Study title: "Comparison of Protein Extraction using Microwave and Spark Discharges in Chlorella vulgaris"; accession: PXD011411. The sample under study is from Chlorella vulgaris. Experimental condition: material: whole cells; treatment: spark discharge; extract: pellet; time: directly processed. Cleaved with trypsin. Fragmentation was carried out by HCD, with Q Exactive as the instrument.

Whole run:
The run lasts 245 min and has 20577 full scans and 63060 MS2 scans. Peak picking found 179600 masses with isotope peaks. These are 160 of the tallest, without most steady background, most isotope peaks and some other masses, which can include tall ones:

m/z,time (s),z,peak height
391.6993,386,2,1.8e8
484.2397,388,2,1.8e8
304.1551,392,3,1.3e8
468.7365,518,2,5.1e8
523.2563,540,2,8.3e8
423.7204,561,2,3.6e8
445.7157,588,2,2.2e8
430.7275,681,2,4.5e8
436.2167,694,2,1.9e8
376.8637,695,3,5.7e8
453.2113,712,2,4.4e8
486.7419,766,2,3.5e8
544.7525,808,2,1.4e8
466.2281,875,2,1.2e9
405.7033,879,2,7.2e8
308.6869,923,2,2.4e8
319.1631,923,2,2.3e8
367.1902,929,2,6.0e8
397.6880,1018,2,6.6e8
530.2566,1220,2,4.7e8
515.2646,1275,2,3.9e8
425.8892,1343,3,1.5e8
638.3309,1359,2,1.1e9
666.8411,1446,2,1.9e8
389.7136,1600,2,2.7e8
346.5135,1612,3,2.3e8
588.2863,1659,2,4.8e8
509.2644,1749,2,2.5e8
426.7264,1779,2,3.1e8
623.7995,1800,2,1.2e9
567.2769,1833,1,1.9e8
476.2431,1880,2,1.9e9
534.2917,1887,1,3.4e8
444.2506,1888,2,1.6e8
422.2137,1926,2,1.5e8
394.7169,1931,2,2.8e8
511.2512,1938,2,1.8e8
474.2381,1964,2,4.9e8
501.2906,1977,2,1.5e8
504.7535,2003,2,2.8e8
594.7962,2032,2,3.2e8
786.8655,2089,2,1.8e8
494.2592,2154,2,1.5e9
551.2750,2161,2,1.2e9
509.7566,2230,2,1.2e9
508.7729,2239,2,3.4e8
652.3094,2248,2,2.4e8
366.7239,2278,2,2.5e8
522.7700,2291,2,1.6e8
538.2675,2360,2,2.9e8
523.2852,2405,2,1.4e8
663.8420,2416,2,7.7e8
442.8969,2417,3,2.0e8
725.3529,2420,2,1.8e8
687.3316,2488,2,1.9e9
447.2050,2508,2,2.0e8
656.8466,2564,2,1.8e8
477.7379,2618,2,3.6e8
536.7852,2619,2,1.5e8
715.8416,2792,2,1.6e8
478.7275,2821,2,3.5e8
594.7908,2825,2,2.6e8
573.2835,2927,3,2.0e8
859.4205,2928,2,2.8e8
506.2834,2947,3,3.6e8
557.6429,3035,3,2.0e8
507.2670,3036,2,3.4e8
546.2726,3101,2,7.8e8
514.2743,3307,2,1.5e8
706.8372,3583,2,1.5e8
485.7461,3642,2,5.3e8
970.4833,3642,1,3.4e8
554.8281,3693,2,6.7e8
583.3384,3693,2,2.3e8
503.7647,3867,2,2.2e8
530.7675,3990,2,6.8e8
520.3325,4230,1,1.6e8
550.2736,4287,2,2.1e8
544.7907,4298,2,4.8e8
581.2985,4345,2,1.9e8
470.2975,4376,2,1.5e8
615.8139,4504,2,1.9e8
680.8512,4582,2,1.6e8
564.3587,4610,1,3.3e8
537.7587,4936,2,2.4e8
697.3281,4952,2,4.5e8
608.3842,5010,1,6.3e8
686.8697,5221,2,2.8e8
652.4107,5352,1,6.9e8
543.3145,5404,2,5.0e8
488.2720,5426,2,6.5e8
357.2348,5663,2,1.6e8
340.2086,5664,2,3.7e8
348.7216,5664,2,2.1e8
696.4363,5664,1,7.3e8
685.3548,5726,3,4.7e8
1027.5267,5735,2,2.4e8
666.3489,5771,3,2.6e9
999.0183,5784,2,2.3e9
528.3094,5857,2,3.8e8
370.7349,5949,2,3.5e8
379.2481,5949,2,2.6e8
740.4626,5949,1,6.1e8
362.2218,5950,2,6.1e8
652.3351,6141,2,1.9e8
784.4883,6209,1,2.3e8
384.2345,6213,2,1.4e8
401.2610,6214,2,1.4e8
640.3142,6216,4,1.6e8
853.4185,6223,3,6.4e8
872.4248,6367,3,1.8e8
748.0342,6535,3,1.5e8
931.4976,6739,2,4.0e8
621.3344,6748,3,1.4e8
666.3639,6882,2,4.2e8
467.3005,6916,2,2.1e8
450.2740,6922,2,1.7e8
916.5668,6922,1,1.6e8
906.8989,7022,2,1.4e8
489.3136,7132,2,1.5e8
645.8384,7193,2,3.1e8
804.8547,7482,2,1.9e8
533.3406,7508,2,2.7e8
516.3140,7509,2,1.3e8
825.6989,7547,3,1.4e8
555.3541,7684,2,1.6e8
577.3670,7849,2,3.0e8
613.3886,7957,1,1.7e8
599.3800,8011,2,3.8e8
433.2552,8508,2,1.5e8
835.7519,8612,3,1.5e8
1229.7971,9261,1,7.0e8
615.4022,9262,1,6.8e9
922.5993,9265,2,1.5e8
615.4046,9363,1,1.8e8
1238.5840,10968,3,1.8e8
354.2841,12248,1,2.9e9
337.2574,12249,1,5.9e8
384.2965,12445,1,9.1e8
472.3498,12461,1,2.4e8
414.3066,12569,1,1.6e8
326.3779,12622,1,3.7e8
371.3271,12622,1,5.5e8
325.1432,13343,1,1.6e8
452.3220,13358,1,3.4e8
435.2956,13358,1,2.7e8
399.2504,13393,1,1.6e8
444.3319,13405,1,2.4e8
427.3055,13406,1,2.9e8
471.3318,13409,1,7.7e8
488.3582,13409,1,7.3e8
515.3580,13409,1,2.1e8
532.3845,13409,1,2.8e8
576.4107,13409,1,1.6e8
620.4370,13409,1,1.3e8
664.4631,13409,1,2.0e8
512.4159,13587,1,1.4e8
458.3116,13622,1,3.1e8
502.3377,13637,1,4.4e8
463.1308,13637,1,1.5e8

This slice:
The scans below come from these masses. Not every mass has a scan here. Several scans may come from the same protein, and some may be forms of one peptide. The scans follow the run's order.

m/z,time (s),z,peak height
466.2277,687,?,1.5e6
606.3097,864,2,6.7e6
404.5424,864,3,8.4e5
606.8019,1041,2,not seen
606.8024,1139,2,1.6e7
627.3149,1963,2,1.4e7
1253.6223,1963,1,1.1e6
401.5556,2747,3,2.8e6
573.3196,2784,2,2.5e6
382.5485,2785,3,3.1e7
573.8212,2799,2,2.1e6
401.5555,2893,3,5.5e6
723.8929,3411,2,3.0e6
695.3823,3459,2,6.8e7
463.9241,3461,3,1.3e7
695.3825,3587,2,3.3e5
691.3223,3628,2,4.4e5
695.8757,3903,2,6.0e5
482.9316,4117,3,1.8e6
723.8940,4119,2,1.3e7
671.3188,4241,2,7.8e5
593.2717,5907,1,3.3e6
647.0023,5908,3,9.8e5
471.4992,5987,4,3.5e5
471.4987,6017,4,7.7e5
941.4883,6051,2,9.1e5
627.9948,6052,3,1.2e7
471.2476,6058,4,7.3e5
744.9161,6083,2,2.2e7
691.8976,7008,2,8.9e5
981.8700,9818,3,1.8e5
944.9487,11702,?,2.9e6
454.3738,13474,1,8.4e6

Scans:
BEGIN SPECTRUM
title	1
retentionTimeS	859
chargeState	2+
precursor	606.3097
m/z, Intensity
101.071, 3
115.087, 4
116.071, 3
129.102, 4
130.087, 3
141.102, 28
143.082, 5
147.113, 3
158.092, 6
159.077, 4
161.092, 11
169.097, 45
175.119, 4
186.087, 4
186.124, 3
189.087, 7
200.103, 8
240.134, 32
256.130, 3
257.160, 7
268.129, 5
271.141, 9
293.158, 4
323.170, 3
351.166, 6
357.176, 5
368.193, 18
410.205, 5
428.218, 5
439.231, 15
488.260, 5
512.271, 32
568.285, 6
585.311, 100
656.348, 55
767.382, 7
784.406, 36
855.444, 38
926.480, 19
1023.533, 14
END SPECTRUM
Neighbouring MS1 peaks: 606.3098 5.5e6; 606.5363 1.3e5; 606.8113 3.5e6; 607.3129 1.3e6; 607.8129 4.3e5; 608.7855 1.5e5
Assignment: TSPAAQAPAANGR
Chance of being right: 99%
Source protein: Uncharacterized protein (D9Q98_001600, A0A9D4TUM8)
Labelled peaks:
  101.071 immonium Q
  115.087 AA-CO internal
  141.102 PA-CO internal
  143.082 AA internal
  158.092 y_1-NH3
  161.092 a_2
  169.097 PA internal
  175.119 y_1
  186.087 AN internal
  189.087 b_2
  200.103 AQ internal
  240.134 PAA internal
  256.130 SPA internal
  268.129 b_3-H2O
  271.141 AAQ internal
  293.158 y_6++
  357.176 b_4
  368.193 PAAQ internal
  410.205 b_5-H2O
  428.218 b_5
  439.231 PAAQA internal
  488.260 y_5
  512.271 y_11++
  568.285 y_6-NH3
  585.311 y_6
  656.348 y_7
  767.382 y_8-NH3
  784.406 y_8
  855.444 y_9
  926.480 y_10
  1023.533 y_11

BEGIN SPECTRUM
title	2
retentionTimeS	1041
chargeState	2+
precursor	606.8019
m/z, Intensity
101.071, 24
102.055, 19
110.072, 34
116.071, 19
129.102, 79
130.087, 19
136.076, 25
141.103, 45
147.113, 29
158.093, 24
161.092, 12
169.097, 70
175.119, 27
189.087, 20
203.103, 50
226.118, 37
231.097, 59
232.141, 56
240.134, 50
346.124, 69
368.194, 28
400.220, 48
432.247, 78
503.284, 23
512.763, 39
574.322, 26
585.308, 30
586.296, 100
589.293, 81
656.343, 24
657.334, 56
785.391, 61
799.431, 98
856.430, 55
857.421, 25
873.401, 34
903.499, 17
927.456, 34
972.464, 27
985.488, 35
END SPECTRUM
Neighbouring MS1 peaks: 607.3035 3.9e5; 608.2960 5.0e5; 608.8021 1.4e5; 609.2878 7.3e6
Relative to scan 1, the neutral mass is about 0.98 Da heavier. Recurring here: that scan's b_2 and y_1. Moved by the same mass, divided by the ion's charge: scan 1's y_6 to 586.296, y_7 to 657.334, y_8 to 785.391, y_9 to 856.430, y_11++ to 512.763.
Assignment: TSPAAQAPAAN[+0.9840]GR
Chance of being right: 98%
Source protein: Uncharacterized protein (D9Q98_001600, A0A9D4TUM8)
Labelled peaks:
  101.071 immonium Q
  158.093 y_1-NH3
  161.092 a_2
  175.119 y_1
  189.087 b_2
  232.141 y_2
  240.134 PAA internal
  368.194 PAAQ internal
  512.763 y_11++
  586.296 y_6
  657.334 y_7
  785.391 y_8
  856.430 y_9

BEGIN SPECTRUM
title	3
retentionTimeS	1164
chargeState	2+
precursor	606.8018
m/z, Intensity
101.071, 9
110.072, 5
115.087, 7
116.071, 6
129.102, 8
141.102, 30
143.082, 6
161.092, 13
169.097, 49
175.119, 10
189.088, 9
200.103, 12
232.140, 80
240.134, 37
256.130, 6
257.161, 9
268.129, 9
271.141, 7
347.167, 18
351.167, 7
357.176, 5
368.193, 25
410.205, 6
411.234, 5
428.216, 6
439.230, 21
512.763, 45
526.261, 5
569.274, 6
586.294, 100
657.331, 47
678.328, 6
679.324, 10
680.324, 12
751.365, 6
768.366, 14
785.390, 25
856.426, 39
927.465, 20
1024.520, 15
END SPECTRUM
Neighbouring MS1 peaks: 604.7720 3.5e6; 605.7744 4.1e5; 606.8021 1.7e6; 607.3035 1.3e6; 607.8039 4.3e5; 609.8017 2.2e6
The same precursor as scan 2, but 2 min later. Recurring here: scan 2's b_2, y_1, y_2, y_6, y_7, y_8, y_9 and y_11++.
Assignment: TSPAAQAPAAN[+0.9840]GR
Chance of being right: 99%
Source protein: Uncharacterized protein (D9Q98_001600, A0A9D4TUM8)
Labelled peaks:
  101.071 immonium Q
  115.087 AA-CO internal
  141.102 PA-CO internal
  143.082 AA internal
  161.092 a_2
  169.097 PA internal
  175.119 y_1
  189.088 b_2
  200.103 AQ internal
  232.140 y_2
  240.134 PAA internal
  256.130 SPA internal
  268.129 b_3-H2O
  271.141 AAQ internal
  347.167 y_3
  357.176 b_4
  368.193 PAAQ internal
  410.205 b_5-H2O
  428.216 b_5
  439.230 PAAQA internal
  512.763 y_11++
  569.274 y_6-NH3
  586.294 y_6
  657.331 y_7
  768.366 y_8-NH3
  785.390 y_8
  856.426 y_9
  927.465 y_10
  1024.520 y_11

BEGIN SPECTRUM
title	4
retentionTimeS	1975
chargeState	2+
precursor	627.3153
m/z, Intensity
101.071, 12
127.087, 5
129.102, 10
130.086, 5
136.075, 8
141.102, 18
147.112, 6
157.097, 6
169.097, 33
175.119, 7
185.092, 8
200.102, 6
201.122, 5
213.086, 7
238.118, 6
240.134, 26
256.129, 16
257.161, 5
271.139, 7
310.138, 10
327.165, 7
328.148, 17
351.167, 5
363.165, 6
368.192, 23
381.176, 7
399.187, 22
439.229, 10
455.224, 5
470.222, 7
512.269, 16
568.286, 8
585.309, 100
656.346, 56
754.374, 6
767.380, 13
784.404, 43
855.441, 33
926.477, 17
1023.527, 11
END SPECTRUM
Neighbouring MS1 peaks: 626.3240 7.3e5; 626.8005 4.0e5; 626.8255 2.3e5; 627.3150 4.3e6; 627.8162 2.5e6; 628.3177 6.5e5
Compared with scan 1, the neutral mass is about 42.01 Da heavier. The peaks in common include that scan's y_1, y_6, y_7, y_8, y_9, y_10, y_11 and y_11++. Moved by the same mass: that scan's b_4 to 399.187, b_5 to 470.222.
Assignment: [+42.0106]-TSPAAQAPAANGR
Chance of being right: 99%
Source protein: Uncharacterized protein (D9Q98_001600, A0A9D4TUM8)
Labelled peaks:
  101.071 immonium Q
  141.102 PA-CO internal
  157.097 SP-CO internal
  169.097 PA internal
  175.119 y_1
  185.092 SP internal
  200.102 AQ internal
  213.086 b_2-H2O
  238.118 SPA-H2O internal
  240.134 PAA internal
  256.129 SPA internal
  271.139 AAQ internal
  310.138 b_3-H2O
  327.165 SPAA internal
  328.148 b_3
  368.192 PAAQ internal
  381.176 b_4-H2O
  399.187 b_4
  439.229 PAAQA internal
  470.222 b_5
  512.269 y_11++
  568.286 y_6-NH3
  585.309 y_6
  656.346 y_7
  767.380 y_8-NH3
  784.404 y_8
  855.441 y_9
  926.477 y_10
  1023.527 y_11

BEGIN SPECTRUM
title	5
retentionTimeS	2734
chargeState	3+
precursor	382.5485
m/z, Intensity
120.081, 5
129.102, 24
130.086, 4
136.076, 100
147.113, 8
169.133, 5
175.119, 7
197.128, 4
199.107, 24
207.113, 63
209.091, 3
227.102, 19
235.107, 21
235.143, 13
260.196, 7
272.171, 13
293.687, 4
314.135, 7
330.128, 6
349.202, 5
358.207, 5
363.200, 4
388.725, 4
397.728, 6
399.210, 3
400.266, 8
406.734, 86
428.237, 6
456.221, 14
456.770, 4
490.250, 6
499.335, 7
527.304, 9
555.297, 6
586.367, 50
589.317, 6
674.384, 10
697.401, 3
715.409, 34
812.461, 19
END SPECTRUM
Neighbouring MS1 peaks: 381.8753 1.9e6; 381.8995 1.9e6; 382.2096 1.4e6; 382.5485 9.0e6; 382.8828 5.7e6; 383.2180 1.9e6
Assignment: AYVPESVKPR
Chance of being right: 99%
Source protein: Uncharacterized protein (D9Q98_001600, A0A9D4TUM8)
Labelled peaks:
  136.076 immonium Y
  169.133 VP-CO internal
  175.119 y_1
  197.128 VP internal
  199.107 PE-CO internal
  207.113 a_2
  209.091 PE-H2O internal
  227.102 PE internal
  235.107 b_2
  272.171 y_2
  293.687 y_5++
  314.135 PES internal
  349.202 y_6-H2O++
  358.207 y_6++
  397.728 y_7-H2O++
  400.266 y_3
  406.734 y_7++
  499.335 y_4
  586.367 y_5
  697.401 y_6-H2O
  715.409 y_6
  812.461 y_7

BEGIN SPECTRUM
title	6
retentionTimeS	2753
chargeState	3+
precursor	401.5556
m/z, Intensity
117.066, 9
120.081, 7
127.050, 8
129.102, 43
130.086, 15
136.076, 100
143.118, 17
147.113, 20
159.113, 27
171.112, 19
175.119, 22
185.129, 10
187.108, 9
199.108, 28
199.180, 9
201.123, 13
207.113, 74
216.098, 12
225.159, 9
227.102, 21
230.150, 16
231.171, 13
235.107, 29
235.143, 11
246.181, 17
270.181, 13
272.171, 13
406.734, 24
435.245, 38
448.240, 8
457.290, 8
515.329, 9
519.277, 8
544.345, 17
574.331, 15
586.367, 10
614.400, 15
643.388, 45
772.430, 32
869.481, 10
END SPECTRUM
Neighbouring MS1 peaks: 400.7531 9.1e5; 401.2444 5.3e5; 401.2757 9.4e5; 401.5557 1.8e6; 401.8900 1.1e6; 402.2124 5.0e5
Relative to scan 5, the neutral mass is about 57.02 Da heavier. Recurring here: that scan's b_2, y_1 and y_2. Shifted by that mass, divided by the ion's charge: that scan's y_3 to 457.290, y_5 to 643.388, y_6 to 772.430, y_7 to 869.481, y_7++ to 435.245.
Assignment: AYVPESVK[+57.0215]PR
Chance of being right: 85%
Could also be: none of these [15%]
Source protein: Uncharacterized protein (D9Q98_001600, A0A9D4TUM8)
Labelled peaks:
  136.076 immonium Y
  159.113 SV-CO internal
  175.119 y_1
  187.108 SV internal
  199.108 PE-CO internal
  207.113 a_2
  227.102 PE internal
  235.107 b_2
  272.171 y_2
  435.245 y_7++
  457.290 y_3
  643.388 y_5
  772.430 y_6
  869.481 y_7

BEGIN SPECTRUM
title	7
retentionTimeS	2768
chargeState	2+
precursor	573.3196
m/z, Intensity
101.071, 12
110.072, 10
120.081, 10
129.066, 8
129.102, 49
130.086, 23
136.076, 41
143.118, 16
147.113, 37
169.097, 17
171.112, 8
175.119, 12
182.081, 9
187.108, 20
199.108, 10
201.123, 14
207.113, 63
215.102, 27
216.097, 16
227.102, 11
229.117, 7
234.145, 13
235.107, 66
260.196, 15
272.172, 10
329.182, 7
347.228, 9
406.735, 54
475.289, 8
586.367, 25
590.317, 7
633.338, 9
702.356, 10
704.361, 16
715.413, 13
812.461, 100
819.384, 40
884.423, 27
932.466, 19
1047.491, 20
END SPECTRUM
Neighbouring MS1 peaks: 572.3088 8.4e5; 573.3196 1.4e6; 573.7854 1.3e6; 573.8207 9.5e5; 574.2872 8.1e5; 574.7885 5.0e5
Same neutral mass as scan 5, in a different charge state. The peaks in common include that scan's b_2, y_1, y_2, y_5, y_6, y_7 and y_7++.
Assignment: AYVPESVKPR
Chance of being right: 99%
Source protein: Uncharacterized protein (D9Q98_001600, A0A9D4TUM8)
Labelled peaks:
  136.076 immonium Y
  169.097 SV-H2O internal
  175.119 y_1
  187.108 SV internal
  199.108 PE-CO internal
  207.113 a_2
  227.102 PE internal
  235.107 b_2
  272.172 y_2
  406.735 y_7++
  586.367 y_5
  715.413 y_6
  812.461 y_7
Probable second peptide in the scan: VDIDNDQLSK (2+, m/z 573.79): y_1 147.113, b_2 215.102, y_2 234.145, y_3 347.228, y_4 475.289, y_5 590.317, y_6 704.361, y_7 819.384, y_8 932.466, y_9 1047.491

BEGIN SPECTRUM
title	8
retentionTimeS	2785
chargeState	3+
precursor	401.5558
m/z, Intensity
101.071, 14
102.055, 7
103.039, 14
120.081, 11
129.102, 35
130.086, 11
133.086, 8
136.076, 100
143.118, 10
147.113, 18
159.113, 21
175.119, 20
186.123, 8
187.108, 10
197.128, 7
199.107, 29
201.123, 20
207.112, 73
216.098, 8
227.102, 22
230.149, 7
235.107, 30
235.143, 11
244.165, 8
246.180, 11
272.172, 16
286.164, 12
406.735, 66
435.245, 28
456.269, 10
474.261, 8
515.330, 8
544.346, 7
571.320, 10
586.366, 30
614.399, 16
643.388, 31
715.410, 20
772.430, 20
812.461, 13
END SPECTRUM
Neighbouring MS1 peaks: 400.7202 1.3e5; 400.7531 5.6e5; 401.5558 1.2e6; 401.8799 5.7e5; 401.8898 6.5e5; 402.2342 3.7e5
Against scan 7, the neutral mass is about 57.02 Da heavier. Shared peaks include scan 7's y_1, y_2, y_5, y_6, y_7 and y_7++.
Assignment: [+57.0215]-AYVPESVKPR
Chance of being right: 75%
Could also be: none of these [25%]
Source protein: Uncharacterized protein (D9Q98_001600, A0A9D4TUM8), if the peptide is right
Labelled peaks:
  101.071 a_1
  102.055 immonium E
  136.076 immonium Y
  175.119 y_1
  272.172 y_2
  406.735 y_7++
  456.269 y_8++
  586.366 y_5
  715.410 y_6
  812.461 y_7

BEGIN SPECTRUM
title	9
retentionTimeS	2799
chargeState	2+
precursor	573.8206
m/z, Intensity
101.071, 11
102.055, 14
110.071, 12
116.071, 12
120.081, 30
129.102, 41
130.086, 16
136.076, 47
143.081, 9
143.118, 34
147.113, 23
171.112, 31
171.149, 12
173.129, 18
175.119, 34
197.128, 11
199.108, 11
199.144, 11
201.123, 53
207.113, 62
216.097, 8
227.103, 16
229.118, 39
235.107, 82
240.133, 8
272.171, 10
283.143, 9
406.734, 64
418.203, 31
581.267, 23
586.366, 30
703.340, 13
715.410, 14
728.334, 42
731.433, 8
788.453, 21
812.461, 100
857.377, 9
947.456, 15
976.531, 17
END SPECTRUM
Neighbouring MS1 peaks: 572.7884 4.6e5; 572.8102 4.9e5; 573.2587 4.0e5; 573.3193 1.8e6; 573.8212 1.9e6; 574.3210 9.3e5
Assignment: AYVPESVKPR picked at isotope +1
Chance of being right: 99%
Source protein: Uncharacterized protein (D9Q98_001600, A0A9D4TUM8)
Labelled peaks:
  102.055 immonium E
  136.076 immonium Y
  175.119 y_1
  197.128 VP internal
  199.108 PE-CO internal
  207.113 a_2
  227.103 PE internal
  235.107 b_2
  272.171 y_2
  406.734 y_7++
  586.366 y_5
  715.410 y_6
  812.461 y_7

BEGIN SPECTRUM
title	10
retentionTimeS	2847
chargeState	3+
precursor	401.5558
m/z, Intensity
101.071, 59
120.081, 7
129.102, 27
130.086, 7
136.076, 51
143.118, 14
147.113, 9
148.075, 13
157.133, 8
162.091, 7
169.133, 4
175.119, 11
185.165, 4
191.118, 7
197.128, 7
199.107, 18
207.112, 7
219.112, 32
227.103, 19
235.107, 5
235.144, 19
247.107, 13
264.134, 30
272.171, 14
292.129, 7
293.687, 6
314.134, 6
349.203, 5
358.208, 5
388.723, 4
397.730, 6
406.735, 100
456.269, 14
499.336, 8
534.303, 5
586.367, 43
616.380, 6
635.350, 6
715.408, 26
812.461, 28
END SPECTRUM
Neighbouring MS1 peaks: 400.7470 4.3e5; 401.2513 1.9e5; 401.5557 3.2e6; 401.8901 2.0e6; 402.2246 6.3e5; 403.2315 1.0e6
Relative to scan 7, this peptide measures about 57.02 Da heavier. Shared peaks include scan 7's y_1, y_2, y_5, y_6, y_7 and y_7++. Moved by the same mass: that scan's b_2 to 292.129.
Assignment: [+57.0215]-AYVPESVKPR
Chance of being right: 70%
Could also be: none of these [30%]
Source protein: Uncharacterized protein (D9Q98_001600, A0A9D4TUM8), if the peptide is right
Labelled peaks:
  101.071 a_1
  136.076 immonium Y
  169.133 VP-CO internal
  175.119 y_1
  197.128 VP internal
  199.107 PE-CO internal
  227.103 PE internal
  264.134 a_2
  272.171 y_2
  292.129 b_2
  293.687 y_5++
  314.134 PES internal
  349.203 y_6-H2O++
  358.208 y_6++
  397.730 y_7-H2O++
  406.735 y_7++
  456.269 y_8++
  499.336 y_4
  586.367 y_5
  715.408 y_6
  812.461 y_7

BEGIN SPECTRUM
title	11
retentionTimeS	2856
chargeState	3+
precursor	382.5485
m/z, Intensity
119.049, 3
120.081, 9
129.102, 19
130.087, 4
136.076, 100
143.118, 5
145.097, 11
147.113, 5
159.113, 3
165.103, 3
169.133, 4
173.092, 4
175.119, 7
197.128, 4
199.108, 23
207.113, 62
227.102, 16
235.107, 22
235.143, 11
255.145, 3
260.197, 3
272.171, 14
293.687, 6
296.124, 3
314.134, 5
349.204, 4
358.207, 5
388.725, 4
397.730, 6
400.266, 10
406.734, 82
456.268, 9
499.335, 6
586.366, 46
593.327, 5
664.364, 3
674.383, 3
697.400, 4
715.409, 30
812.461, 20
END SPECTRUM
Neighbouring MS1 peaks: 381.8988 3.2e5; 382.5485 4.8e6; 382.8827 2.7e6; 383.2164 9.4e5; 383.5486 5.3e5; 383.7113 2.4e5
The same precursor as scan 5, but 2 min later. The peaks in common include scan 5's y_3, y_4, y_5, y_5++, y_6, y_6++, y_7 and y_7++.
Assignment: AYVPESVKPR
Chance of being right: 99%
Source protein: Uncharacterized protein (D9Q98_001600, A0A9D4TUM8)
Labelled peaks:
  136.076 immonium Y
  169.133 VP-CO internal
  175.119 y_1
  197.128 VP internal
  199.108 PE-CO internal
  207.113 a_2
  227.102 PE internal
  235.107 b_2
  255.145 y_2-NH3
  272.171 y_2
  293.687 y_5++
  296.124 PES-H2O internal
  314.134 PES internal
  349.204 y_6-H2O++
  358.207 y_6++
  397.730 y_7-H2O++
  400.266 y_3
  406.734 y_7++
  456.268 y_8++
  499.335 y_4
  586.366 y_5
  697.400 y_6-H2O
  715.409 y_6
  812.461 y_7

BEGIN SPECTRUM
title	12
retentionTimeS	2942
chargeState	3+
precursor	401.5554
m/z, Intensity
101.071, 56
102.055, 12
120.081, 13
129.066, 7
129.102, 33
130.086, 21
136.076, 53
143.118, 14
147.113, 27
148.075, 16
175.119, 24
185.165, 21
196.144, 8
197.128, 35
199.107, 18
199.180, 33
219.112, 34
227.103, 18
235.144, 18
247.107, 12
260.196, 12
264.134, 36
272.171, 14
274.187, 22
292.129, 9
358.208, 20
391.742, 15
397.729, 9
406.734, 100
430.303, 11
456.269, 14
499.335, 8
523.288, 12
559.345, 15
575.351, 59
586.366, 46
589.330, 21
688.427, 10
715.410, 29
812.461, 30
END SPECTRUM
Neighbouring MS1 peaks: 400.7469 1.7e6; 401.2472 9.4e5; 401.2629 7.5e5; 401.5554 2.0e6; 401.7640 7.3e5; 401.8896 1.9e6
Against scan 7, this peptide measures about 57.02 Da heavier. The peaks in common include scan 7's y_1, y_2, y_5, y_6, y_7 and y_7++. Moved by the same mass: that scan's b_2 to 292.129.
Assignment: [+57.0215]-AYVPESVKPR
Chance of being right: 85%
Could also be: none of these [15%]
Source protein: Uncharacterized protein (D9Q98_001600, A0A9D4TUM8)
Labelled peaks:
  101.071 a_1
  102.055 immonium E
  129.066 b_1
  136.076 immonium Y
  175.119 y_1
  197.128 VP internal
  199.107 PE-CO internal
  227.103 PE internal
  264.134 a_2
  272.171 y_2
  292.129 b_2
  358.208 y_6++
  397.729 y_7-H2O++
  406.734 y_7++
  456.269 y_8++
  499.335 y_4
  586.366 y_5
  715.410 y_6
  812.461 y_7

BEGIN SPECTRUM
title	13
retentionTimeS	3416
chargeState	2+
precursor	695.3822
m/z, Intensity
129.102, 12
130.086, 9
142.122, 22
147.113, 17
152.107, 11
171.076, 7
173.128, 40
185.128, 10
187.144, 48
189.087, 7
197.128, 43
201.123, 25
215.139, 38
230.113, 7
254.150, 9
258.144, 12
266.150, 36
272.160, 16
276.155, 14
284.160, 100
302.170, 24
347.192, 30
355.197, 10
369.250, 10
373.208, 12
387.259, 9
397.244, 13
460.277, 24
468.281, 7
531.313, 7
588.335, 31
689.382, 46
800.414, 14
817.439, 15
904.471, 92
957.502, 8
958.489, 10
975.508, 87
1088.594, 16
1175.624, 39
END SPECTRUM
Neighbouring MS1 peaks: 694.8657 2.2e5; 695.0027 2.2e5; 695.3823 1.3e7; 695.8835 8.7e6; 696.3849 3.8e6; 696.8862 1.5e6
Assignment: LTSLASQTGALAEK
Chance of being right: 99%
Source protein: Uncharacterized protein (D9Q98_001600, A0A9D4TUM8)
Labelled peaks:
  129.102 y_1-H2O
  130.086 y_1-NH3
  147.113 y_1
  171.076 TS-H2O internal
  173.128 SL-CO internal
  185.128 LA internal
  187.144 a_2
  189.087 TS internal
  197.128 b_2-H2O
  201.123 SL internal
  215.139 b_2
  230.113 QT internal
  254.150 SLA-H2O internal
  258.144 y_2-H2O
  272.160 SLA internal
  276.155 y_2
  284.160 b_3-H2O
  302.170 b_3
  347.192 y_3
  373.208 TSLA internal
  397.244 b_4-H2O
  460.277 y_4
  468.281 b_5-H2O
  531.313 y_5
  588.335 y_6
  689.382 y_7
  800.414 y_8-NH3
  817.439 y_8
  904.471 y_9
  957.502 y_10-H2O
  958.489 y_10-NH3
  975.508 y_10
  1088.594 y_11
  1175.624 y_12

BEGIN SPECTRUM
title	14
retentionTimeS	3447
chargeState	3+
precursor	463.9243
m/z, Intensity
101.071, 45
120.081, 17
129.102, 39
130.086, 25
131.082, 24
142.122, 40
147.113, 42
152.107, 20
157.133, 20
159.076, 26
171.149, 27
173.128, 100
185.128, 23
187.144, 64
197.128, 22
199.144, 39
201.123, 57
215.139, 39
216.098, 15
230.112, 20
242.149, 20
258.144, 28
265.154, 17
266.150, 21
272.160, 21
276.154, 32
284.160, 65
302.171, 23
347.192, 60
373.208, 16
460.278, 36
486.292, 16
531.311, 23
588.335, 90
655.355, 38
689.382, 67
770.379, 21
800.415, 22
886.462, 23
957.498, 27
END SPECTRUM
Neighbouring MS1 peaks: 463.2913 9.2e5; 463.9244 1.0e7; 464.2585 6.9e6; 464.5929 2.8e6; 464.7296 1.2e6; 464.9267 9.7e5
The same neutral mass as scan 13, at another charge. Shared peaks include that scan's b_3, y_1, y_2, y_3, y_4, y_5, y_6 and y_7.
Assignment: LTSLASQTGALAEK
Chance of being right: 99%
Source protein: Uncharacterized protein (D9Q98_001600, A0A9D4TUM8)
Labelled peaks:
  101.071 immonium Q
  129.102 y_1-H2O
  130.086 y_1-NH3
  131.082 AS-CO internal
  147.113 y_1
  157.133 LA-CO internal
  159.076 AS internal
  173.128 SL-CO internal
  185.128 LA internal
  187.144 a_2
  197.128 b_2-H2O
  201.123 SL internal
  215.139 b_2
  216.098 SQ internal
  230.112 QT internal
  242.149 GAL internal
  258.144 y_2-H2O
  272.160 SLA internal
  276.154 y_2
  284.160 b_3-H2O
  302.171 b_3
  347.192 y_3
  373.208 TSLA internal
  460.278 y_4
  486.292 b_5
  531.311 y_5
  588.335 y_6
  689.382 y_7
  800.415 y_8-NH3
  886.462 y_9-H2O
  957.498 y_10-H2O

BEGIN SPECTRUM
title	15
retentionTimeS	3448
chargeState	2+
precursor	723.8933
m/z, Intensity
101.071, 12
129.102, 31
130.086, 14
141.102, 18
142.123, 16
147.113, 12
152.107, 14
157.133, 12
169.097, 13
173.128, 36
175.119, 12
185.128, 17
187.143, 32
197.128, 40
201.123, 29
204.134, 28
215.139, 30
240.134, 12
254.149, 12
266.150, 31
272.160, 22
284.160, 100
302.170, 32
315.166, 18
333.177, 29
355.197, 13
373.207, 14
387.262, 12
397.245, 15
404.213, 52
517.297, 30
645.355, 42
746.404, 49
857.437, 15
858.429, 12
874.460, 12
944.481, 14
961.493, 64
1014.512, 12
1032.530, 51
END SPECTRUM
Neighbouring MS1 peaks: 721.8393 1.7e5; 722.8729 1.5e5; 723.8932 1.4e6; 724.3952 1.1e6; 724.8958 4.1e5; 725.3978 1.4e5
Relative to scan 14, this peptide measures about 57.02 Da heavier. The peaks in common include that scan's b_2, b_3 and y_1. Moved by the same mass: scan 14's y_2 to 333.177, y_3 to 404.213, y_4 to 517.297, y_6 to 645.355, y_7 to 746.404.
Assignment: LTSLASQTGALAE[+57.0215]K
Chance of being right: 75%
Could also be: none of these [25%]
Source protein: Uncharacterized protein (D9Q98_001600, A0A9D4TUM8), if the peptide is right
Labelled peaks:
  101.071 immonium Q
  129.102 y_1-H2O
  130.086 y_1-NH3
  147.113 y_1
  157.133 LA-CO internal
  173.128 SL-CO internal
  185.128 LA internal
  187.143 a_2
  197.128 b_2-H2O
  201.123 SL internal
  215.139 b_2
  254.149 SLA-H2O internal
  272.160 SLA internal
  284.160 b_3-H2O
  302.170 b_3
  315.166 y_2-H2O
  333.177 y_2
  373.207 TSLA internal
  397.245 b_4-H2O
  404.213 y_3
  517.297 y_4
  645.355 y_6
  746.404 y_7
  857.437 y_8-NH3
  874.460 y_8
  961.493 y_9
  1014.512 y_10-H2O
  1032.530 y_10

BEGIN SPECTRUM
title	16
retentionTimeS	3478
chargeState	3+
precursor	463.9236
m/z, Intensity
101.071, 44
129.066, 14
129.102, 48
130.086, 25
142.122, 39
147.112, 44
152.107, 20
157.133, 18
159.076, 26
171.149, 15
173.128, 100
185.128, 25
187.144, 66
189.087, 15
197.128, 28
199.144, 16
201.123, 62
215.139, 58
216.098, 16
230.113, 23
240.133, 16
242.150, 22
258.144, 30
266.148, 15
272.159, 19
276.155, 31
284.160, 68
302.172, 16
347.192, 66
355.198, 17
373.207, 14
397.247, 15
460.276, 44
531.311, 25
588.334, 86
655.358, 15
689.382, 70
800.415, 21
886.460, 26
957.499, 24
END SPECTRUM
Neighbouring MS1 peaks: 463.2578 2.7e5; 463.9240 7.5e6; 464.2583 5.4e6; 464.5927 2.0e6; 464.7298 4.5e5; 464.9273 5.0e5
Same neutral mass as scan 13, in a different charge state. Shared peaks include that scan's b_3, y_1, y_2, y_3, y_4, y_5, y_6 and y_7.
Assignment: LTSLASQTGALAEK
Chance of being right: 99%
Source protein: Uncharacterized protein (D9Q98_001600, A0A9D4TUM8)
Labelled peaks:
  101.071 immonium Q
  129.066 GA internal
  129.102 y_1-H2O
  130.086 y_1-NH3
  147.112 y_1
  157.133 LA-CO internal
  159.076 AS internal
  173.128 SL-CO internal
  185.128 LA internal
  187.144 a_2
  189.087 TS internal
  197.128 b_2-H2O
  201.123 SL internal
  215.139 b_2
  216.098 SQ internal
  230.113 QT internal
  242.150 GAL internal
  258.144 y_2-H2O
  272.159 SLA internal
  276.155 y_2
  284.160 b_3-H2O
  302.172 b_3
  347.192 y_3
  373.207 TSLA internal
  397.247 b_4-H2O
  460.276 y_4
  531.311 y_5
  588.334 y_6
  689.382 y_7
  800.415 y_8-NH3
  886.460 y_9-H2O
  957.499 y_10-H2O

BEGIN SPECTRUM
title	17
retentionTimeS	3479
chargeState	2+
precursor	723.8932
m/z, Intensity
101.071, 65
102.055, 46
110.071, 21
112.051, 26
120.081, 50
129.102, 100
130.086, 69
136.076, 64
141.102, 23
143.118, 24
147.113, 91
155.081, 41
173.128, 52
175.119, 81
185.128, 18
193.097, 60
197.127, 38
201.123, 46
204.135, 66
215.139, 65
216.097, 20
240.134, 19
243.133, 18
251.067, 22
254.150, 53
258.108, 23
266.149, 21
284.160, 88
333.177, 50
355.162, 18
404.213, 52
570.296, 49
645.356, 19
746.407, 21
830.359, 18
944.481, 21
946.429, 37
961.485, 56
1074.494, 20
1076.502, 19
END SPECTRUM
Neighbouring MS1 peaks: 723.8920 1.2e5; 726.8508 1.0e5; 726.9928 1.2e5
Compared with scan 14, this peptide measures about 57.02 Da heavier. Shared peaks include that scan's b_2 and y_1. Moved by the same mass: that scan's y_2 to 333.177, y_3 to 404.213, y_6 to 645.356, y_7 to 746.407.
Assignment: LTSLASQTGALAE[+57.0215]K
Chance of being right: 75%
Could also be: none of these [25%]
Source protein: Uncharacterized protein (D9Q98_001600, A0A9D4TUM8), if the peptide is right
Labelled peaks:
  101.071 immonium Q
  129.102 y_1-H2O
  130.086 y_1-NH3
  147.113 y_1
  197.127 b_2-H2O
  215.139 b_2
  284.160 b_3-H2O
  333.177 y_2
  404.213 y_3
  645.356 y_6
  746.407 y_7
  961.485 y_9

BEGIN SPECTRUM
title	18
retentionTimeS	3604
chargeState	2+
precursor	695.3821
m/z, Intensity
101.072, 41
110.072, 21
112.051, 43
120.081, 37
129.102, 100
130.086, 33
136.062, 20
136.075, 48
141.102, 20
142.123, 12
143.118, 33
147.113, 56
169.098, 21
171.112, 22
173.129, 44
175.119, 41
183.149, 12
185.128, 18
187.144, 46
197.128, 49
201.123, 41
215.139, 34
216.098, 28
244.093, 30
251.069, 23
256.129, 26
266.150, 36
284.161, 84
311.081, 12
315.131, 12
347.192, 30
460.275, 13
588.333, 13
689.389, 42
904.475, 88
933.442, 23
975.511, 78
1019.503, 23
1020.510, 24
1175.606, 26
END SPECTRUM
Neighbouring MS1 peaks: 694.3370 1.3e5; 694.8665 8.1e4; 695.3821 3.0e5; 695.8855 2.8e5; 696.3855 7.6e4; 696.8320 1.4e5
Same precursor as scan 13, but 3 min later. The peaks in common include scan 13's b_2, y_1, y_3, y_4, y_6, y_7, y_9 and y_10.
Assignment: LTSLASQTGALAEK
Chance of being right: 99%
Source protein: Uncharacterized protein (D9Q98_001600, A0A9D4TUM8)
Labelled peaks:
  101.072 immonium Q
  129.102 y_1-H2O
  130.086 y_1-NH3
  147.113 y_1
  173.129 SL-CO internal
  185.128 LA internal
  187.144 a_2
  197.128 b_2-H2O
  201.123 SL internal
  215.139 b_2
  216.098 SQ internal
  284.161 b_3-H2O
  347.192 y_3
  460.275 y_4
  588.333 y_6
  689.389 y_7
  904.475 y_9
  975.511 y_10

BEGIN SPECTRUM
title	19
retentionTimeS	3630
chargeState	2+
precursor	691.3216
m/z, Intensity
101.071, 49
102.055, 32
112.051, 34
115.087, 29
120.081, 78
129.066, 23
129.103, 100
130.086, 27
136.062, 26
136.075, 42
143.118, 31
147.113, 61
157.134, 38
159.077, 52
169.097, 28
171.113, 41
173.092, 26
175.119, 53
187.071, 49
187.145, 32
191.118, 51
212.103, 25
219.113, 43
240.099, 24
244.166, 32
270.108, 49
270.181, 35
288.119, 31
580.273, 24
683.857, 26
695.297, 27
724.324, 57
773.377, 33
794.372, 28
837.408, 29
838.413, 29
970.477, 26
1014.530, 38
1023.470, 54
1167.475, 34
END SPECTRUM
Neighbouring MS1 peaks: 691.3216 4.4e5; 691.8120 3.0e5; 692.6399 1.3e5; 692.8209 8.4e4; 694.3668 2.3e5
Assignment: DATAGEIGSNFGDK
Chance of being right: 90%
Source protein: 4a-hydroxytetrahydrobiopterin dehydratase (D9Q98_002153, A0A9D4Z0E5)
Labelled peaks:
  102.055 immonium E
  120.081 immonium F
  129.103 y_1-H2O
  130.086 y_1-NH3
  147.113 y_1
  159.077 a_2
  187.071 b_2
  270.108 b_3-H2O
  288.119 b_3
  580.273 y_5
  724.324 y_7
  837.408 y_8
  838.413 y_8 isotope
  1023.470 y_10

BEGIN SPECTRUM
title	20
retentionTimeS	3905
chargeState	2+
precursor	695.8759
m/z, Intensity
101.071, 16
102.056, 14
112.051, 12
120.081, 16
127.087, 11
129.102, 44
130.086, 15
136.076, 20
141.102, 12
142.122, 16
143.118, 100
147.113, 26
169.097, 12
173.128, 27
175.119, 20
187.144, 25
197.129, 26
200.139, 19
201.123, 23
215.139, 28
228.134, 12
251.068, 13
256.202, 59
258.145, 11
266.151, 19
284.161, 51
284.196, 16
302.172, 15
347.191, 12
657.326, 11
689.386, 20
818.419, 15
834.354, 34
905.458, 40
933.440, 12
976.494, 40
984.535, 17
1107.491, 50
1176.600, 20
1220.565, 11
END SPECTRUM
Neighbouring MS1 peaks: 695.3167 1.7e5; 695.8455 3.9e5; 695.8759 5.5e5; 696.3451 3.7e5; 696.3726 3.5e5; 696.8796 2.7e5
Against scan 14, this peptide measures about 0.99 Da heavier. Shared peaks include that scan's b_2, b_3, y_1, y_3 and y_7.
Assignment: LTSLASQ[+0.9840]TGALAEK
Chance of being right: 99%
Source protein: Uncharacterized protein (D9Q98_001600, A0A9D4TUM8)
Labelled peaks:
  102.056 immonium E
  129.102 y_1-H2O
  130.086 y_1-NH3
  147.113 y_1
  187.144 a_2
  197.129 b_2-H2O
  215.139 b_2
  258.145 y_2-H2O
  284.161 b_3-H2O
  302.172 b_3
  347.191 y_3
  689.386 y_7
  818.419 y_8
  905.458 y_9
  976.494 y_10
  1176.600 y_12

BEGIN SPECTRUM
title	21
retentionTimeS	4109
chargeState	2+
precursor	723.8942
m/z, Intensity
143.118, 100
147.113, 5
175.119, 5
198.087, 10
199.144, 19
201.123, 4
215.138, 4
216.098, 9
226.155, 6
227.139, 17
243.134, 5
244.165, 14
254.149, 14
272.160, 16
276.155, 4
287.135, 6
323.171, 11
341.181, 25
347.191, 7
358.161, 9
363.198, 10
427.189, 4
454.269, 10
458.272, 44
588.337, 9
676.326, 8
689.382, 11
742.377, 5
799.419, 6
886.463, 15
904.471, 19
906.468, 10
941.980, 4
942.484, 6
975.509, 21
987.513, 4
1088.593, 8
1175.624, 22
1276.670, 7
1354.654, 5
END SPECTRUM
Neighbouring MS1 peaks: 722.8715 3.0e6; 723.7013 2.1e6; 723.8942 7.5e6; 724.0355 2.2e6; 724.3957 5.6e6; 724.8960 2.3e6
Relative to scan 14, this peptide measures about 57.02 Da heavier. The peaks in common include scan 14's y_1, y_2, y_3, y_6 and y_7. Moved by the same mass: scan 14's b_2 to 272.160.
Assignment: [+57.0215]-LTSLASQTGALAEK
Chance of being right: 85%
Could also be: none of these [15%]
Source protein: Uncharacterized protein (D9Q98_001600, A0A9D4TUM8)
Labelled peaks:
  143.118 a_1
  147.113 y_1
  198.087 SQ-H2O internal
  201.123 SL internal
  216.098 SQ internal
  244.165 a_2
  254.149 b_2-H2O
  272.160 b_2
  276.155 y_2
  287.135 ASQ internal
  341.181 b_3-H2O
  347.191 y_3
  454.269 b_4-H2O
  588.337 y_6
  689.382 y_7
  886.463 y_9-H2O
  904.471 y_9
  975.509 y_10
  987.513 b_10
  1088.593 y_11
  1175.624 y_12
  1276.670 y_13

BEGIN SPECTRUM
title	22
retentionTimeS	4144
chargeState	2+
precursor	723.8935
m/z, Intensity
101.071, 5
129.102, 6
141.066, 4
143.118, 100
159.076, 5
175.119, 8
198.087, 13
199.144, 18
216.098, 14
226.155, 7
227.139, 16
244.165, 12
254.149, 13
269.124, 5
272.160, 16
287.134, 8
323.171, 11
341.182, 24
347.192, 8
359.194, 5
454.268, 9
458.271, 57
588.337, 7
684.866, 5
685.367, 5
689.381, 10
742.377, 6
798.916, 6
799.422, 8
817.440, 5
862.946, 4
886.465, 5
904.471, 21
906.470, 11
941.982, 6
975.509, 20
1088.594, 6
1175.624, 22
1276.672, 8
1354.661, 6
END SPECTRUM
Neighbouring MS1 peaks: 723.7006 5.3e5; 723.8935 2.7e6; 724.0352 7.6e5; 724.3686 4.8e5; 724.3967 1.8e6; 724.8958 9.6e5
The same precursor as scan 21. Recurring here: that scan's y_3, y_6, y_7, y_9, y_10, y_11, y_12 and y_13.
Assignment: [+57.0215]-LTSLASQTGALAEK
Chance of being right: 85%
Could also be: none of these [15%]
Source protein: Uncharacterized protein (D9Q98_001600, A0A9D4TUM8)
Labelled peaks:
  101.071 immonium Q
  129.102 y_1-H2O
  141.066 AS-H2O internal
  143.118 a_1
  159.076 AS internal
  198.087 SQ-H2O internal
  216.098 SQ internal
  244.165 a_2
  254.149 b_2-H2O
  269.124 ASQ-H2O internal
  272.160 b_2
  287.134 ASQ internal
  341.182 b_3-H2O
  347.192 y_3
  359.194 b_3
  454.268 b_4-H2O
  588.337 y_6
  689.381 y_7
  799.422 y_8-H2O
  817.440 y_8
  886.465 y_9-H2O
  904.471 y_9
  975.509 y_10
  1088.594 y_11
  1175.624 y_12
  1276.672 y_13

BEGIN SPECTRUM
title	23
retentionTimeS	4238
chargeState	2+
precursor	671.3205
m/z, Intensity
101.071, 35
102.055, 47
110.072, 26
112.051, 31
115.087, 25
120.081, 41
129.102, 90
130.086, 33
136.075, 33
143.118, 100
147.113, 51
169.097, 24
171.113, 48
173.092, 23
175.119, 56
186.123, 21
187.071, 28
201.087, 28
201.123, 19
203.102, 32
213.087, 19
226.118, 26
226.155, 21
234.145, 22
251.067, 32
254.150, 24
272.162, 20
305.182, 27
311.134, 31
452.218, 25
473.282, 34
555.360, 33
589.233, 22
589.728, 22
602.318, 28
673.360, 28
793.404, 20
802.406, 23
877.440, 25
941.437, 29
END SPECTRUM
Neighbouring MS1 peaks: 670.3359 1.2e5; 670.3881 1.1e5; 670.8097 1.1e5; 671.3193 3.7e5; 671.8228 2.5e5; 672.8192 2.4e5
Assignment: GLTENDFIM[+15.9949]ASK
Chance of being right: 99%
Source protein: 4a-hydroxytetrahydrobiopterin dehydratase (D9Q98_002153, A0A9D4Z0E5)
Labelled peaks:
  102.055 immonium E
  120.081 immonium F
  129.102 y_1-H2O
  130.086 y_1-NH3
  143.118 a_2
  147.113 y_1
  171.113 b_2
  234.145 y_2
  254.150 b_3-H2O
  272.162 b_3
  305.182 y_3
  452.218 y_4
  877.440 y_8-CH4SO
  941.437 y_8

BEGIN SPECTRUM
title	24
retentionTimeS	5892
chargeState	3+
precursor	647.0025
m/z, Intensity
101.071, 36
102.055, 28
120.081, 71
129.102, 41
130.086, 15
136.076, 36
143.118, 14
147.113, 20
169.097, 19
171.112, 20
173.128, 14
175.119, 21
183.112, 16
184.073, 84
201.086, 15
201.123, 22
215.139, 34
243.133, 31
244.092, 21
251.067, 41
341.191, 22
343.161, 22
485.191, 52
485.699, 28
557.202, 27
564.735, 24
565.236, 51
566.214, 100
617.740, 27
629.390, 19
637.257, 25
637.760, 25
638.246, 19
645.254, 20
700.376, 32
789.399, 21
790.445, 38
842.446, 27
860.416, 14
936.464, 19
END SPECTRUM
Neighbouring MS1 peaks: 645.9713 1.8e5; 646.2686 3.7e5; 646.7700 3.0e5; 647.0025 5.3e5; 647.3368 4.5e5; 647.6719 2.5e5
Assignment: VDQVEGAVAEVAAPYVH[+57.0215]K
Chance of being right: 40%
Could also be: none of these [60%]
Source protein: Uncharacterized protein (D9Q98_001600, A0A9D4TUM8), if the peptide is right
Labelled peaks:
  101.071 immonium Q
  102.055 immonium E
  129.102 y_1-H2O
  130.086 y_1-NH3
  136.076 immonium Y
  147.113 y_1
  341.191 y_2
  343.161 b_3
  700.376 y_5
  842.446 y_7

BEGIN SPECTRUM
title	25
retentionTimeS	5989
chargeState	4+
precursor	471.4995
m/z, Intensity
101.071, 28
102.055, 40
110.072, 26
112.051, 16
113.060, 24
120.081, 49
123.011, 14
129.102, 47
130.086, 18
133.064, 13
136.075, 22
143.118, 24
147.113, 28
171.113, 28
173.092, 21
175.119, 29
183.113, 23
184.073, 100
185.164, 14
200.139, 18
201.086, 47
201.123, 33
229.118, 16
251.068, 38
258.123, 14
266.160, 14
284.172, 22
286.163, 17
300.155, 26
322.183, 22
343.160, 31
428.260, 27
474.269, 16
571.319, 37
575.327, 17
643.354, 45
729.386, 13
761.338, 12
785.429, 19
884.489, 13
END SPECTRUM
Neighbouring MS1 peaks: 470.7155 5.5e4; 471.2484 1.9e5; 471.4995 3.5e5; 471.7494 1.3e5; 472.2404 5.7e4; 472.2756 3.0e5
Assignment: VDQVEGAVAEVAAPYVHK picked at isotope +1
Chance of being right: 90%
Source protein: Uncharacterized protein (D9Q98_001600, A0A9D4TUM8)
Labelled peaks:
  101.071 immonium Q
  102.055 immonium E
  110.072 immonium H
  129.102 y_1-H2O
  130.086 y_1-NH3
  136.075 immonium Y
  147.113 y_1
  266.160 y_2-H2O
  284.172 y_2
  300.155 VAE internal
  322.183 y_5++
  343.160 b_3
  643.354 y_5
  785.429 y_7
  884.489 y_8

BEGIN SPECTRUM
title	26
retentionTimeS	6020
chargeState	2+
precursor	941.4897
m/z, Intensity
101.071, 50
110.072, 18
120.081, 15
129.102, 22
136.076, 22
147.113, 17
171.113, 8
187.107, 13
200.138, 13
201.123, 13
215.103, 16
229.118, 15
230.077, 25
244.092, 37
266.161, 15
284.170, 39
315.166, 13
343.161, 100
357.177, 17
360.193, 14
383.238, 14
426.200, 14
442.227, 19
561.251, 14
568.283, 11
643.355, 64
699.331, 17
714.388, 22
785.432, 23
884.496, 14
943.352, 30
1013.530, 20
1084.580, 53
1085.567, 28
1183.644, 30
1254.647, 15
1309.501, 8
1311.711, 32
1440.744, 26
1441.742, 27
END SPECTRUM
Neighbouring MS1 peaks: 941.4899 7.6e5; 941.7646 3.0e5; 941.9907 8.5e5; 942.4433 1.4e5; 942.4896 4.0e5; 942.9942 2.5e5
Assignment: VDQVEGAVAEVAAPYVHK
Chance of being right: 99%
Source protein: Uncharacterized protein (D9Q98_001600, A0A9D4TUM8)
Labelled peaks:
  101.071 immonium Q
  110.072 immonium H
  129.102 y_1-H2O
  136.076 immonium Y
  147.113 y_1
  171.113 AV internal
  187.107 a_2
  201.123 VE-CO internal
  215.103 b_2
  229.118 VE internal
  244.092 DQ internal
  266.161 y_2-H2O
  284.170 y_2
  315.166 a_3
  343.161 b_3
  357.177 QVE internal
  360.193 PYV internal
  383.238 y_3
  442.227 b_4
  643.355 y_5
  699.331 b_7
  714.388 y_6
  785.432 y_7
  884.496 y_8
  1013.530 y_9
  1084.580 y_10
  1183.644 y_11
  1311.711 y_13
  1440.744 y_14
  1441.742 y_14 isotope

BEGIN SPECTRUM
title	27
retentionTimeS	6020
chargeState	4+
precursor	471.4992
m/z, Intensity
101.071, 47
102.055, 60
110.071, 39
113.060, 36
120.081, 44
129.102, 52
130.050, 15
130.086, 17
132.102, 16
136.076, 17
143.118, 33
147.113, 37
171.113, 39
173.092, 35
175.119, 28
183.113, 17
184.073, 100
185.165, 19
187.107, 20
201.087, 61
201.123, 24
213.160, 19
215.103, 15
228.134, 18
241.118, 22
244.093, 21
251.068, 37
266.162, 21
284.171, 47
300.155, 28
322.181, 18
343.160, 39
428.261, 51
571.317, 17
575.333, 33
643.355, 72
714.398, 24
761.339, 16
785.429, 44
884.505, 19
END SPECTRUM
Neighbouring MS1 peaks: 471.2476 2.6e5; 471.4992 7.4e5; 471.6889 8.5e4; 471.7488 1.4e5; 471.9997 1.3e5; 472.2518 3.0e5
Assignment: VDQVEGAVAEVAAPYVHK picked at isotope +1
Chance of being right: 90%
Source protein: Uncharacterized protein (D9Q98_001600, A0A9D4TUM8)
Labelled peaks:
  101.071 immonium Q
  102.055 immonium E
  110.071 immonium H
  129.102 y_1-H2O
  130.086 y_1-NH3
  136.076 immonium Y
  147.113 y_1
  187.107 a_2
  215.103 b_2
  228.134 GAV internal
  266.162 y_2-H2O
  284.171 y_2
  300.155 VAE internal
  322.181 y_5++
  343.160 b_3
  643.355 y_5
  714.398 y_6
  785.429 y_7
  884.505 y_8

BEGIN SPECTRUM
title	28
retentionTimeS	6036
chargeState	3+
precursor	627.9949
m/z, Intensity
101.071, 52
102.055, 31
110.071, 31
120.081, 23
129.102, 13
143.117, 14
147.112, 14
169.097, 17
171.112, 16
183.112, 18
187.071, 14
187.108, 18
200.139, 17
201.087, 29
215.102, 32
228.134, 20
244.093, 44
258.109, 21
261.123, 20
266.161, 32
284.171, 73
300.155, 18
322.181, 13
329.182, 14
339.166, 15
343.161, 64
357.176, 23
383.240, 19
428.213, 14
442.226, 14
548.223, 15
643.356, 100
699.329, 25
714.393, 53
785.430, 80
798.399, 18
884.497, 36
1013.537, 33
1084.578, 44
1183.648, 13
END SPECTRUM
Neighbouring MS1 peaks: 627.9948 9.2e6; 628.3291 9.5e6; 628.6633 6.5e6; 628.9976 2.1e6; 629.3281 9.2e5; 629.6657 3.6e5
Same neutral mass as scan 26, at another charge and at about the same time. Recurring here: that scan's y_3, y_5, y_6, y_7, y_8, y_9, y_10 and y_11.
Assignment: VDQVEGAVAEVAAPYVHK
Chance of being right: 99%
Source protein: Uncharacterized protein (D9Q98_001600, A0A9D4TUM8)
Labelled peaks:
  101.071 immonium Q
  102.055 immonium E
  110.071 immonium H
  129.102 y_1-H2O
  143.117 AV-CO internal
  147.112 y_1
  169.097 AP internal
  171.112 AV internal
  187.071 EG internal
  187.108 a_2
  200.139 QV-CO internal
  201.087 AE internal
  215.102 b_2
  228.134 QV internal
  244.093 DQ internal
  258.109 EGA internal
  261.123 PY internal
  266.161 y_2-H2O
  284.171 y_2
  300.155 VAE internal
  322.181 y_5++
  339.166 QVE-H2O internal
  343.161 b_3
  357.176 QVE internal
  383.240 y_3
  442.226 b_4
  643.356 y_5
  699.329 b_7
  714.393 y_6
  785.430 y_7
  798.399 b_8
  884.497 y_8
  1013.537 y_9
  1084.578 y_10
  1183.648 y_11

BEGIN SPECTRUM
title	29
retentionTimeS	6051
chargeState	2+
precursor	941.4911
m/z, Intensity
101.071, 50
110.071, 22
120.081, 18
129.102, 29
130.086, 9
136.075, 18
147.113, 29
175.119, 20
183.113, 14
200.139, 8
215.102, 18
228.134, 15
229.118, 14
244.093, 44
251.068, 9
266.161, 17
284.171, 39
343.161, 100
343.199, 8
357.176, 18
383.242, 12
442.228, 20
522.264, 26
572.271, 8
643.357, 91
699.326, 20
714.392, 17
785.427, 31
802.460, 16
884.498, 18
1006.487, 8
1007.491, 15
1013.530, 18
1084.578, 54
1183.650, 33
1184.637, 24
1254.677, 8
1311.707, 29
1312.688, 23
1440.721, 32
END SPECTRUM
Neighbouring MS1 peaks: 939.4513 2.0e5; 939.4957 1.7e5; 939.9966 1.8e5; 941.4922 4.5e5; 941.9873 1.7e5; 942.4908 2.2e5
Same precursor as scan 26. The peaks in common include scan 26's y_5, y_6, y_7, y_8, y_9, y_10, y_11 and y_13.
Assignment: VDQVEGAVAEVAAPYVHK
Chance of being right: 99%
Source protein: Uncharacterized protein (D9Q98_001600, A0A9D4TUM8)
Labelled peaks:
  101.071 immonium Q
  110.071 immonium H
  129.102 y_1-H2O
  130.086 y_1-NH3
  136.075 immonium Y
  147.113 y_1
  200.139 QV-CO internal
  215.102 b_2
  228.134 QV internal
  229.118 VE internal
  244.093 DQ internal
  266.161 y_2-H2O
  284.171 y_2
  343.161 b_3
  357.176 QVE internal
  383.242 y_3
  442.228 b_4
  643.357 y_5
  699.326 b_7
  714.392 y_6
  785.427 y_7
  884.498 y_8
  1013.530 y_9
  1084.578 y_10
  1183.650 y_11
  1254.677 y_12
  1311.707 y_13

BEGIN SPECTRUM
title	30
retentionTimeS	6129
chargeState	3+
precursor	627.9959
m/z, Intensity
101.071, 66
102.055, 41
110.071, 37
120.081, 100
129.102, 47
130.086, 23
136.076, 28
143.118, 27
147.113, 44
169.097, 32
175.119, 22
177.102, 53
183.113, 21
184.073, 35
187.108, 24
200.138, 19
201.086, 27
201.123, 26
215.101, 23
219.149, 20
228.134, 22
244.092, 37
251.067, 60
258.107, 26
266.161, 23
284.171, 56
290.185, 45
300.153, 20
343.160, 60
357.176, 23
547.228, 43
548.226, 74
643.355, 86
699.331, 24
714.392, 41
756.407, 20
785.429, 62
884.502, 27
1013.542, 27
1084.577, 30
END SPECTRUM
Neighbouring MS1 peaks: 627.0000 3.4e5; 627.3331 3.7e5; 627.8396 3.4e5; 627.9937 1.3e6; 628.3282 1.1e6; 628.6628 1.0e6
The same neutral mass as scan 26, in a different charge state, but 2 min later. Shared peaks include that scan's y_1, y_2, y_5, y_6, y_7, y_8, y_9 and y_10.
Assignment: VDQVEGAVAEVAAPYVHK
Chance of being right: 99%
Source protein: Uncharacterized protein (D9Q98_001600, A0A9D4TUM8)
Labelled peaks:
  101.071 immonium Q
  102.055 immonium E
  110.071 immonium H
  129.102 y_1-H2O
  130.086 y_1-NH3
  136.076 immonium Y
  147.113 y_1
  187.108 a_2
  215.101 b_2
  228.134 GAV internal
  258.107 EGA internal
  266.161 y_2-H2O
  284.171 y_2
  300.153 VAE internal
  343.160 b_3
  357.176 QVE internal
  643.355 y_5
  699.331 b_7
  714.392 y_6
  785.429 y_7
  884.502 y_8
  1013.542 y_9
  1084.577 y_10

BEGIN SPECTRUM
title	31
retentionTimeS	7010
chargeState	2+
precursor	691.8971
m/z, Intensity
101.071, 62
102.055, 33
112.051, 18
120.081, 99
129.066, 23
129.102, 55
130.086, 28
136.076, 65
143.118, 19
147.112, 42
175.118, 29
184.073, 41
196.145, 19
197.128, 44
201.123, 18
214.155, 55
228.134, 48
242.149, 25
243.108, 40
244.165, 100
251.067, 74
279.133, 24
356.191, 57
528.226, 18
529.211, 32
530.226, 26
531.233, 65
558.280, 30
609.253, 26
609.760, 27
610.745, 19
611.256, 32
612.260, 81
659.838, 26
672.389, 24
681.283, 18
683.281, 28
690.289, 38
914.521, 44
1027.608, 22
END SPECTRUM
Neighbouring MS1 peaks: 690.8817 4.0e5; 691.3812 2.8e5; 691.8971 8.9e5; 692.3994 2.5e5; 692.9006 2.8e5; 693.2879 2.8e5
Assignment: INQIEISDLLPK
Chance of being right: 99%
Source protein: 4a-hydroxytetrahydrobiopterin dehydratase (D9Q98_002153, A0A9D4Z0E5)
Labelled peaks:
  101.071 immonium Q
  102.055 immonium E
  129.102 y_1-H2O
  130.086 y_1-NH3
  147.112 y_1
  228.134 b_2
  244.165 y_2
  356.191 b_3
  672.389 y_6
  914.521 y_8
  1027.608 y_9

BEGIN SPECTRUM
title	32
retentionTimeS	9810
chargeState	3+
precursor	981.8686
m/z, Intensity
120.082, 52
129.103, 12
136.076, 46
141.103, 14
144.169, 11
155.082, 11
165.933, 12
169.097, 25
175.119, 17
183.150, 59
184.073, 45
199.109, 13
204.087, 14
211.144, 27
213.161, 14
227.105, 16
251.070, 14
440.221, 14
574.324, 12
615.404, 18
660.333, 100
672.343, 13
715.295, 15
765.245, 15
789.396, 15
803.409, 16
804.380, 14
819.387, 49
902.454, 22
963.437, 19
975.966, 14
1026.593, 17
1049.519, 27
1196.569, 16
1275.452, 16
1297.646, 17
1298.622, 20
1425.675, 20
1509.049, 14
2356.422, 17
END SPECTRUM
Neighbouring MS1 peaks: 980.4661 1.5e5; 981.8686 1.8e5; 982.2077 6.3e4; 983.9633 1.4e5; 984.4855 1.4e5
Assignment: IVIETTGLAQPAPIIQTFFLEPSVSDR picked at isotope +1
Chance of being right: 90%
Source protein: CobW C-terminal domain-containing protein (D9Q98_009236, A0A9D4YWX6)
Labelled peaks:
  120.082 immonium F
  175.119 y_1
  213.161 b_2
  660.333 y_6
  902.454 y_8
  1026.593 b_10
  1049.519 y_9
  1297.646 y_11
  1425.675 y_12

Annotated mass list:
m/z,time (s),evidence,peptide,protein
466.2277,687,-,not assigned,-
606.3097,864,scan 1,TSPAAQAPAANGR,Uncharacterized protein (A0A9D4TUM8)
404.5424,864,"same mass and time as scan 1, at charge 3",TSPAAQAPAANGR,Uncharacterized protein (A0A9D4TUM8)
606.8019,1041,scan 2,TSPAAQAPAAN[+0.9840]GR,Uncharacterized protein (A0A9D4TUM8)
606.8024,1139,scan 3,TSPAAQAPAAN[+0.9840]GR,Uncharacterized protein (A0A9D4TUM8)
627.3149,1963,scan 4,[+42.0106]-TSPAAQAPAANGR,Uncharacterized protein (A0A9D4TUM8)
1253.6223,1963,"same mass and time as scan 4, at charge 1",[+42.0106]-TSPAAQAPAANGR,Uncharacterized protein (A0A9D4TUM8)
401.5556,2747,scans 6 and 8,AYVPESVK[+57.0215]PR,Uncharacterized protein (A0A9D4TUM8)
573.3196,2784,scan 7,AYVPESVKPR,Uncharacterized protein (A0A9D4TUM8)
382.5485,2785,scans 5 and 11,AYVPESVKPR,Uncharacterized protein (A0A9D4TUM8)
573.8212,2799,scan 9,AYVPESVKPR picked at isotope +1,Uncharacterized protein (A0A9D4TUM8)
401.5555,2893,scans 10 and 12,[+57.0215]-AYVPESVKPR,Uncharacterized protein (A0A9D4TUM8)
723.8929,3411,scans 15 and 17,LTSLASQTGALAE[+57.0215]K (uncertain),"Uncharacterized protein (A0A9D4TUM8), if the peptide is right"
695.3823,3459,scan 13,LTSLASQTGALAEK,Uncharacterized protein (A0A9D4TUM8)
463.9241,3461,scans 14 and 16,LTSLASQTGALAEK,Uncharacterized protein (A0A9D4TUM8)
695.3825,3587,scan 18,LTSLASQTGALAEK,Uncharacterized protein (A0A9D4TUM8)
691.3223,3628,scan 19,DATAGEIGSNFGDK,4a-hydroxytetrahydrobiopterin dehydratase (A0A9D4Z0E5)
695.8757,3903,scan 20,LTSLASQ[+0.9840]TGALAEK,Uncharacterized protein (A0A9D4TUM8)
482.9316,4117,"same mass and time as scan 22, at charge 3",[+57.0215]-LTSLASQTGALAEK,Uncharacterized protein (A0A9D4TUM8)
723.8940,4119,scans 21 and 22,[+57.0215]-LTSLASQTGALAEK,Uncharacterized protein (A0A9D4TUM8)
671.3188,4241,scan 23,GLTENDFIM[+15.9949]ASK,4a-hydroxytetrahydrobiopterin dehydratase (A0A9D4Z0E5)
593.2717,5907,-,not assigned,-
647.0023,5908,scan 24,VDQVEGAVAEVAAPYVH[+57.0215]K (only a guess),"Uncharacterized protein (A0A9D4TUM8), if the peptide is right"
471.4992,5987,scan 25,VDQVEGAVAEVAAPYVHK picked at isotope +1,Uncharacterized protein (A0A9D4TUM8)
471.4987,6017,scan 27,VDQVEGAVAEVAAPYVHK picked at isotope +1,Uncharacterized protein (A0A9D4TUM8)
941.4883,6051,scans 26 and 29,VDQVEGAVAEVAAPYVHK,Uncharacterized protein (A0A9D4TUM8)
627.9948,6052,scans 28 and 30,VDQVEGAVAEVAAPYVHK,Uncharacterized protein (A0A9D4TUM8)
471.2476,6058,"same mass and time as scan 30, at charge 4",VDQVEGAVAEVAAPYVHK,Uncharacterized protein (A0A9D4TUM8)
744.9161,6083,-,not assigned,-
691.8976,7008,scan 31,INQIEISDLLPK,4a-hydroxytetrahydrobiopterin dehydratase (A0A9D4Z0E5)
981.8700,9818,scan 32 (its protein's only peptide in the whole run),IVIETTGLAQPAPIIQTFFLEPSVSDR picked at isotope +1,CobW C-terminal domain-containing protein (A0A9D4YWX6) (rests on one peptide)
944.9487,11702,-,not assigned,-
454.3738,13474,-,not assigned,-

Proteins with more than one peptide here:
- Scans 1, 2, 3, 4, 5, 6, 7, 9, 11, 12, 13, 14, 16, 18, 20, 21, 22, 25, 26, 27, 28, 29 and 30: 4 peptides of Uncharacterized protein (D9Q98_001600, A0A9D4TUM8). These scans cover residues 2-28 and 35-62 of its 273 residues. Scans 8, 10, 15, 17 and 24 may belong here too.
- Scans 19, 23 and 31: 3 peptides of 4a-hydroxytetrahydrobiopterin dehydratase (D9Q98_002153, A0A9D4Z0E5). These scans cover residues 60-73 and 189-212 of its 219 residues.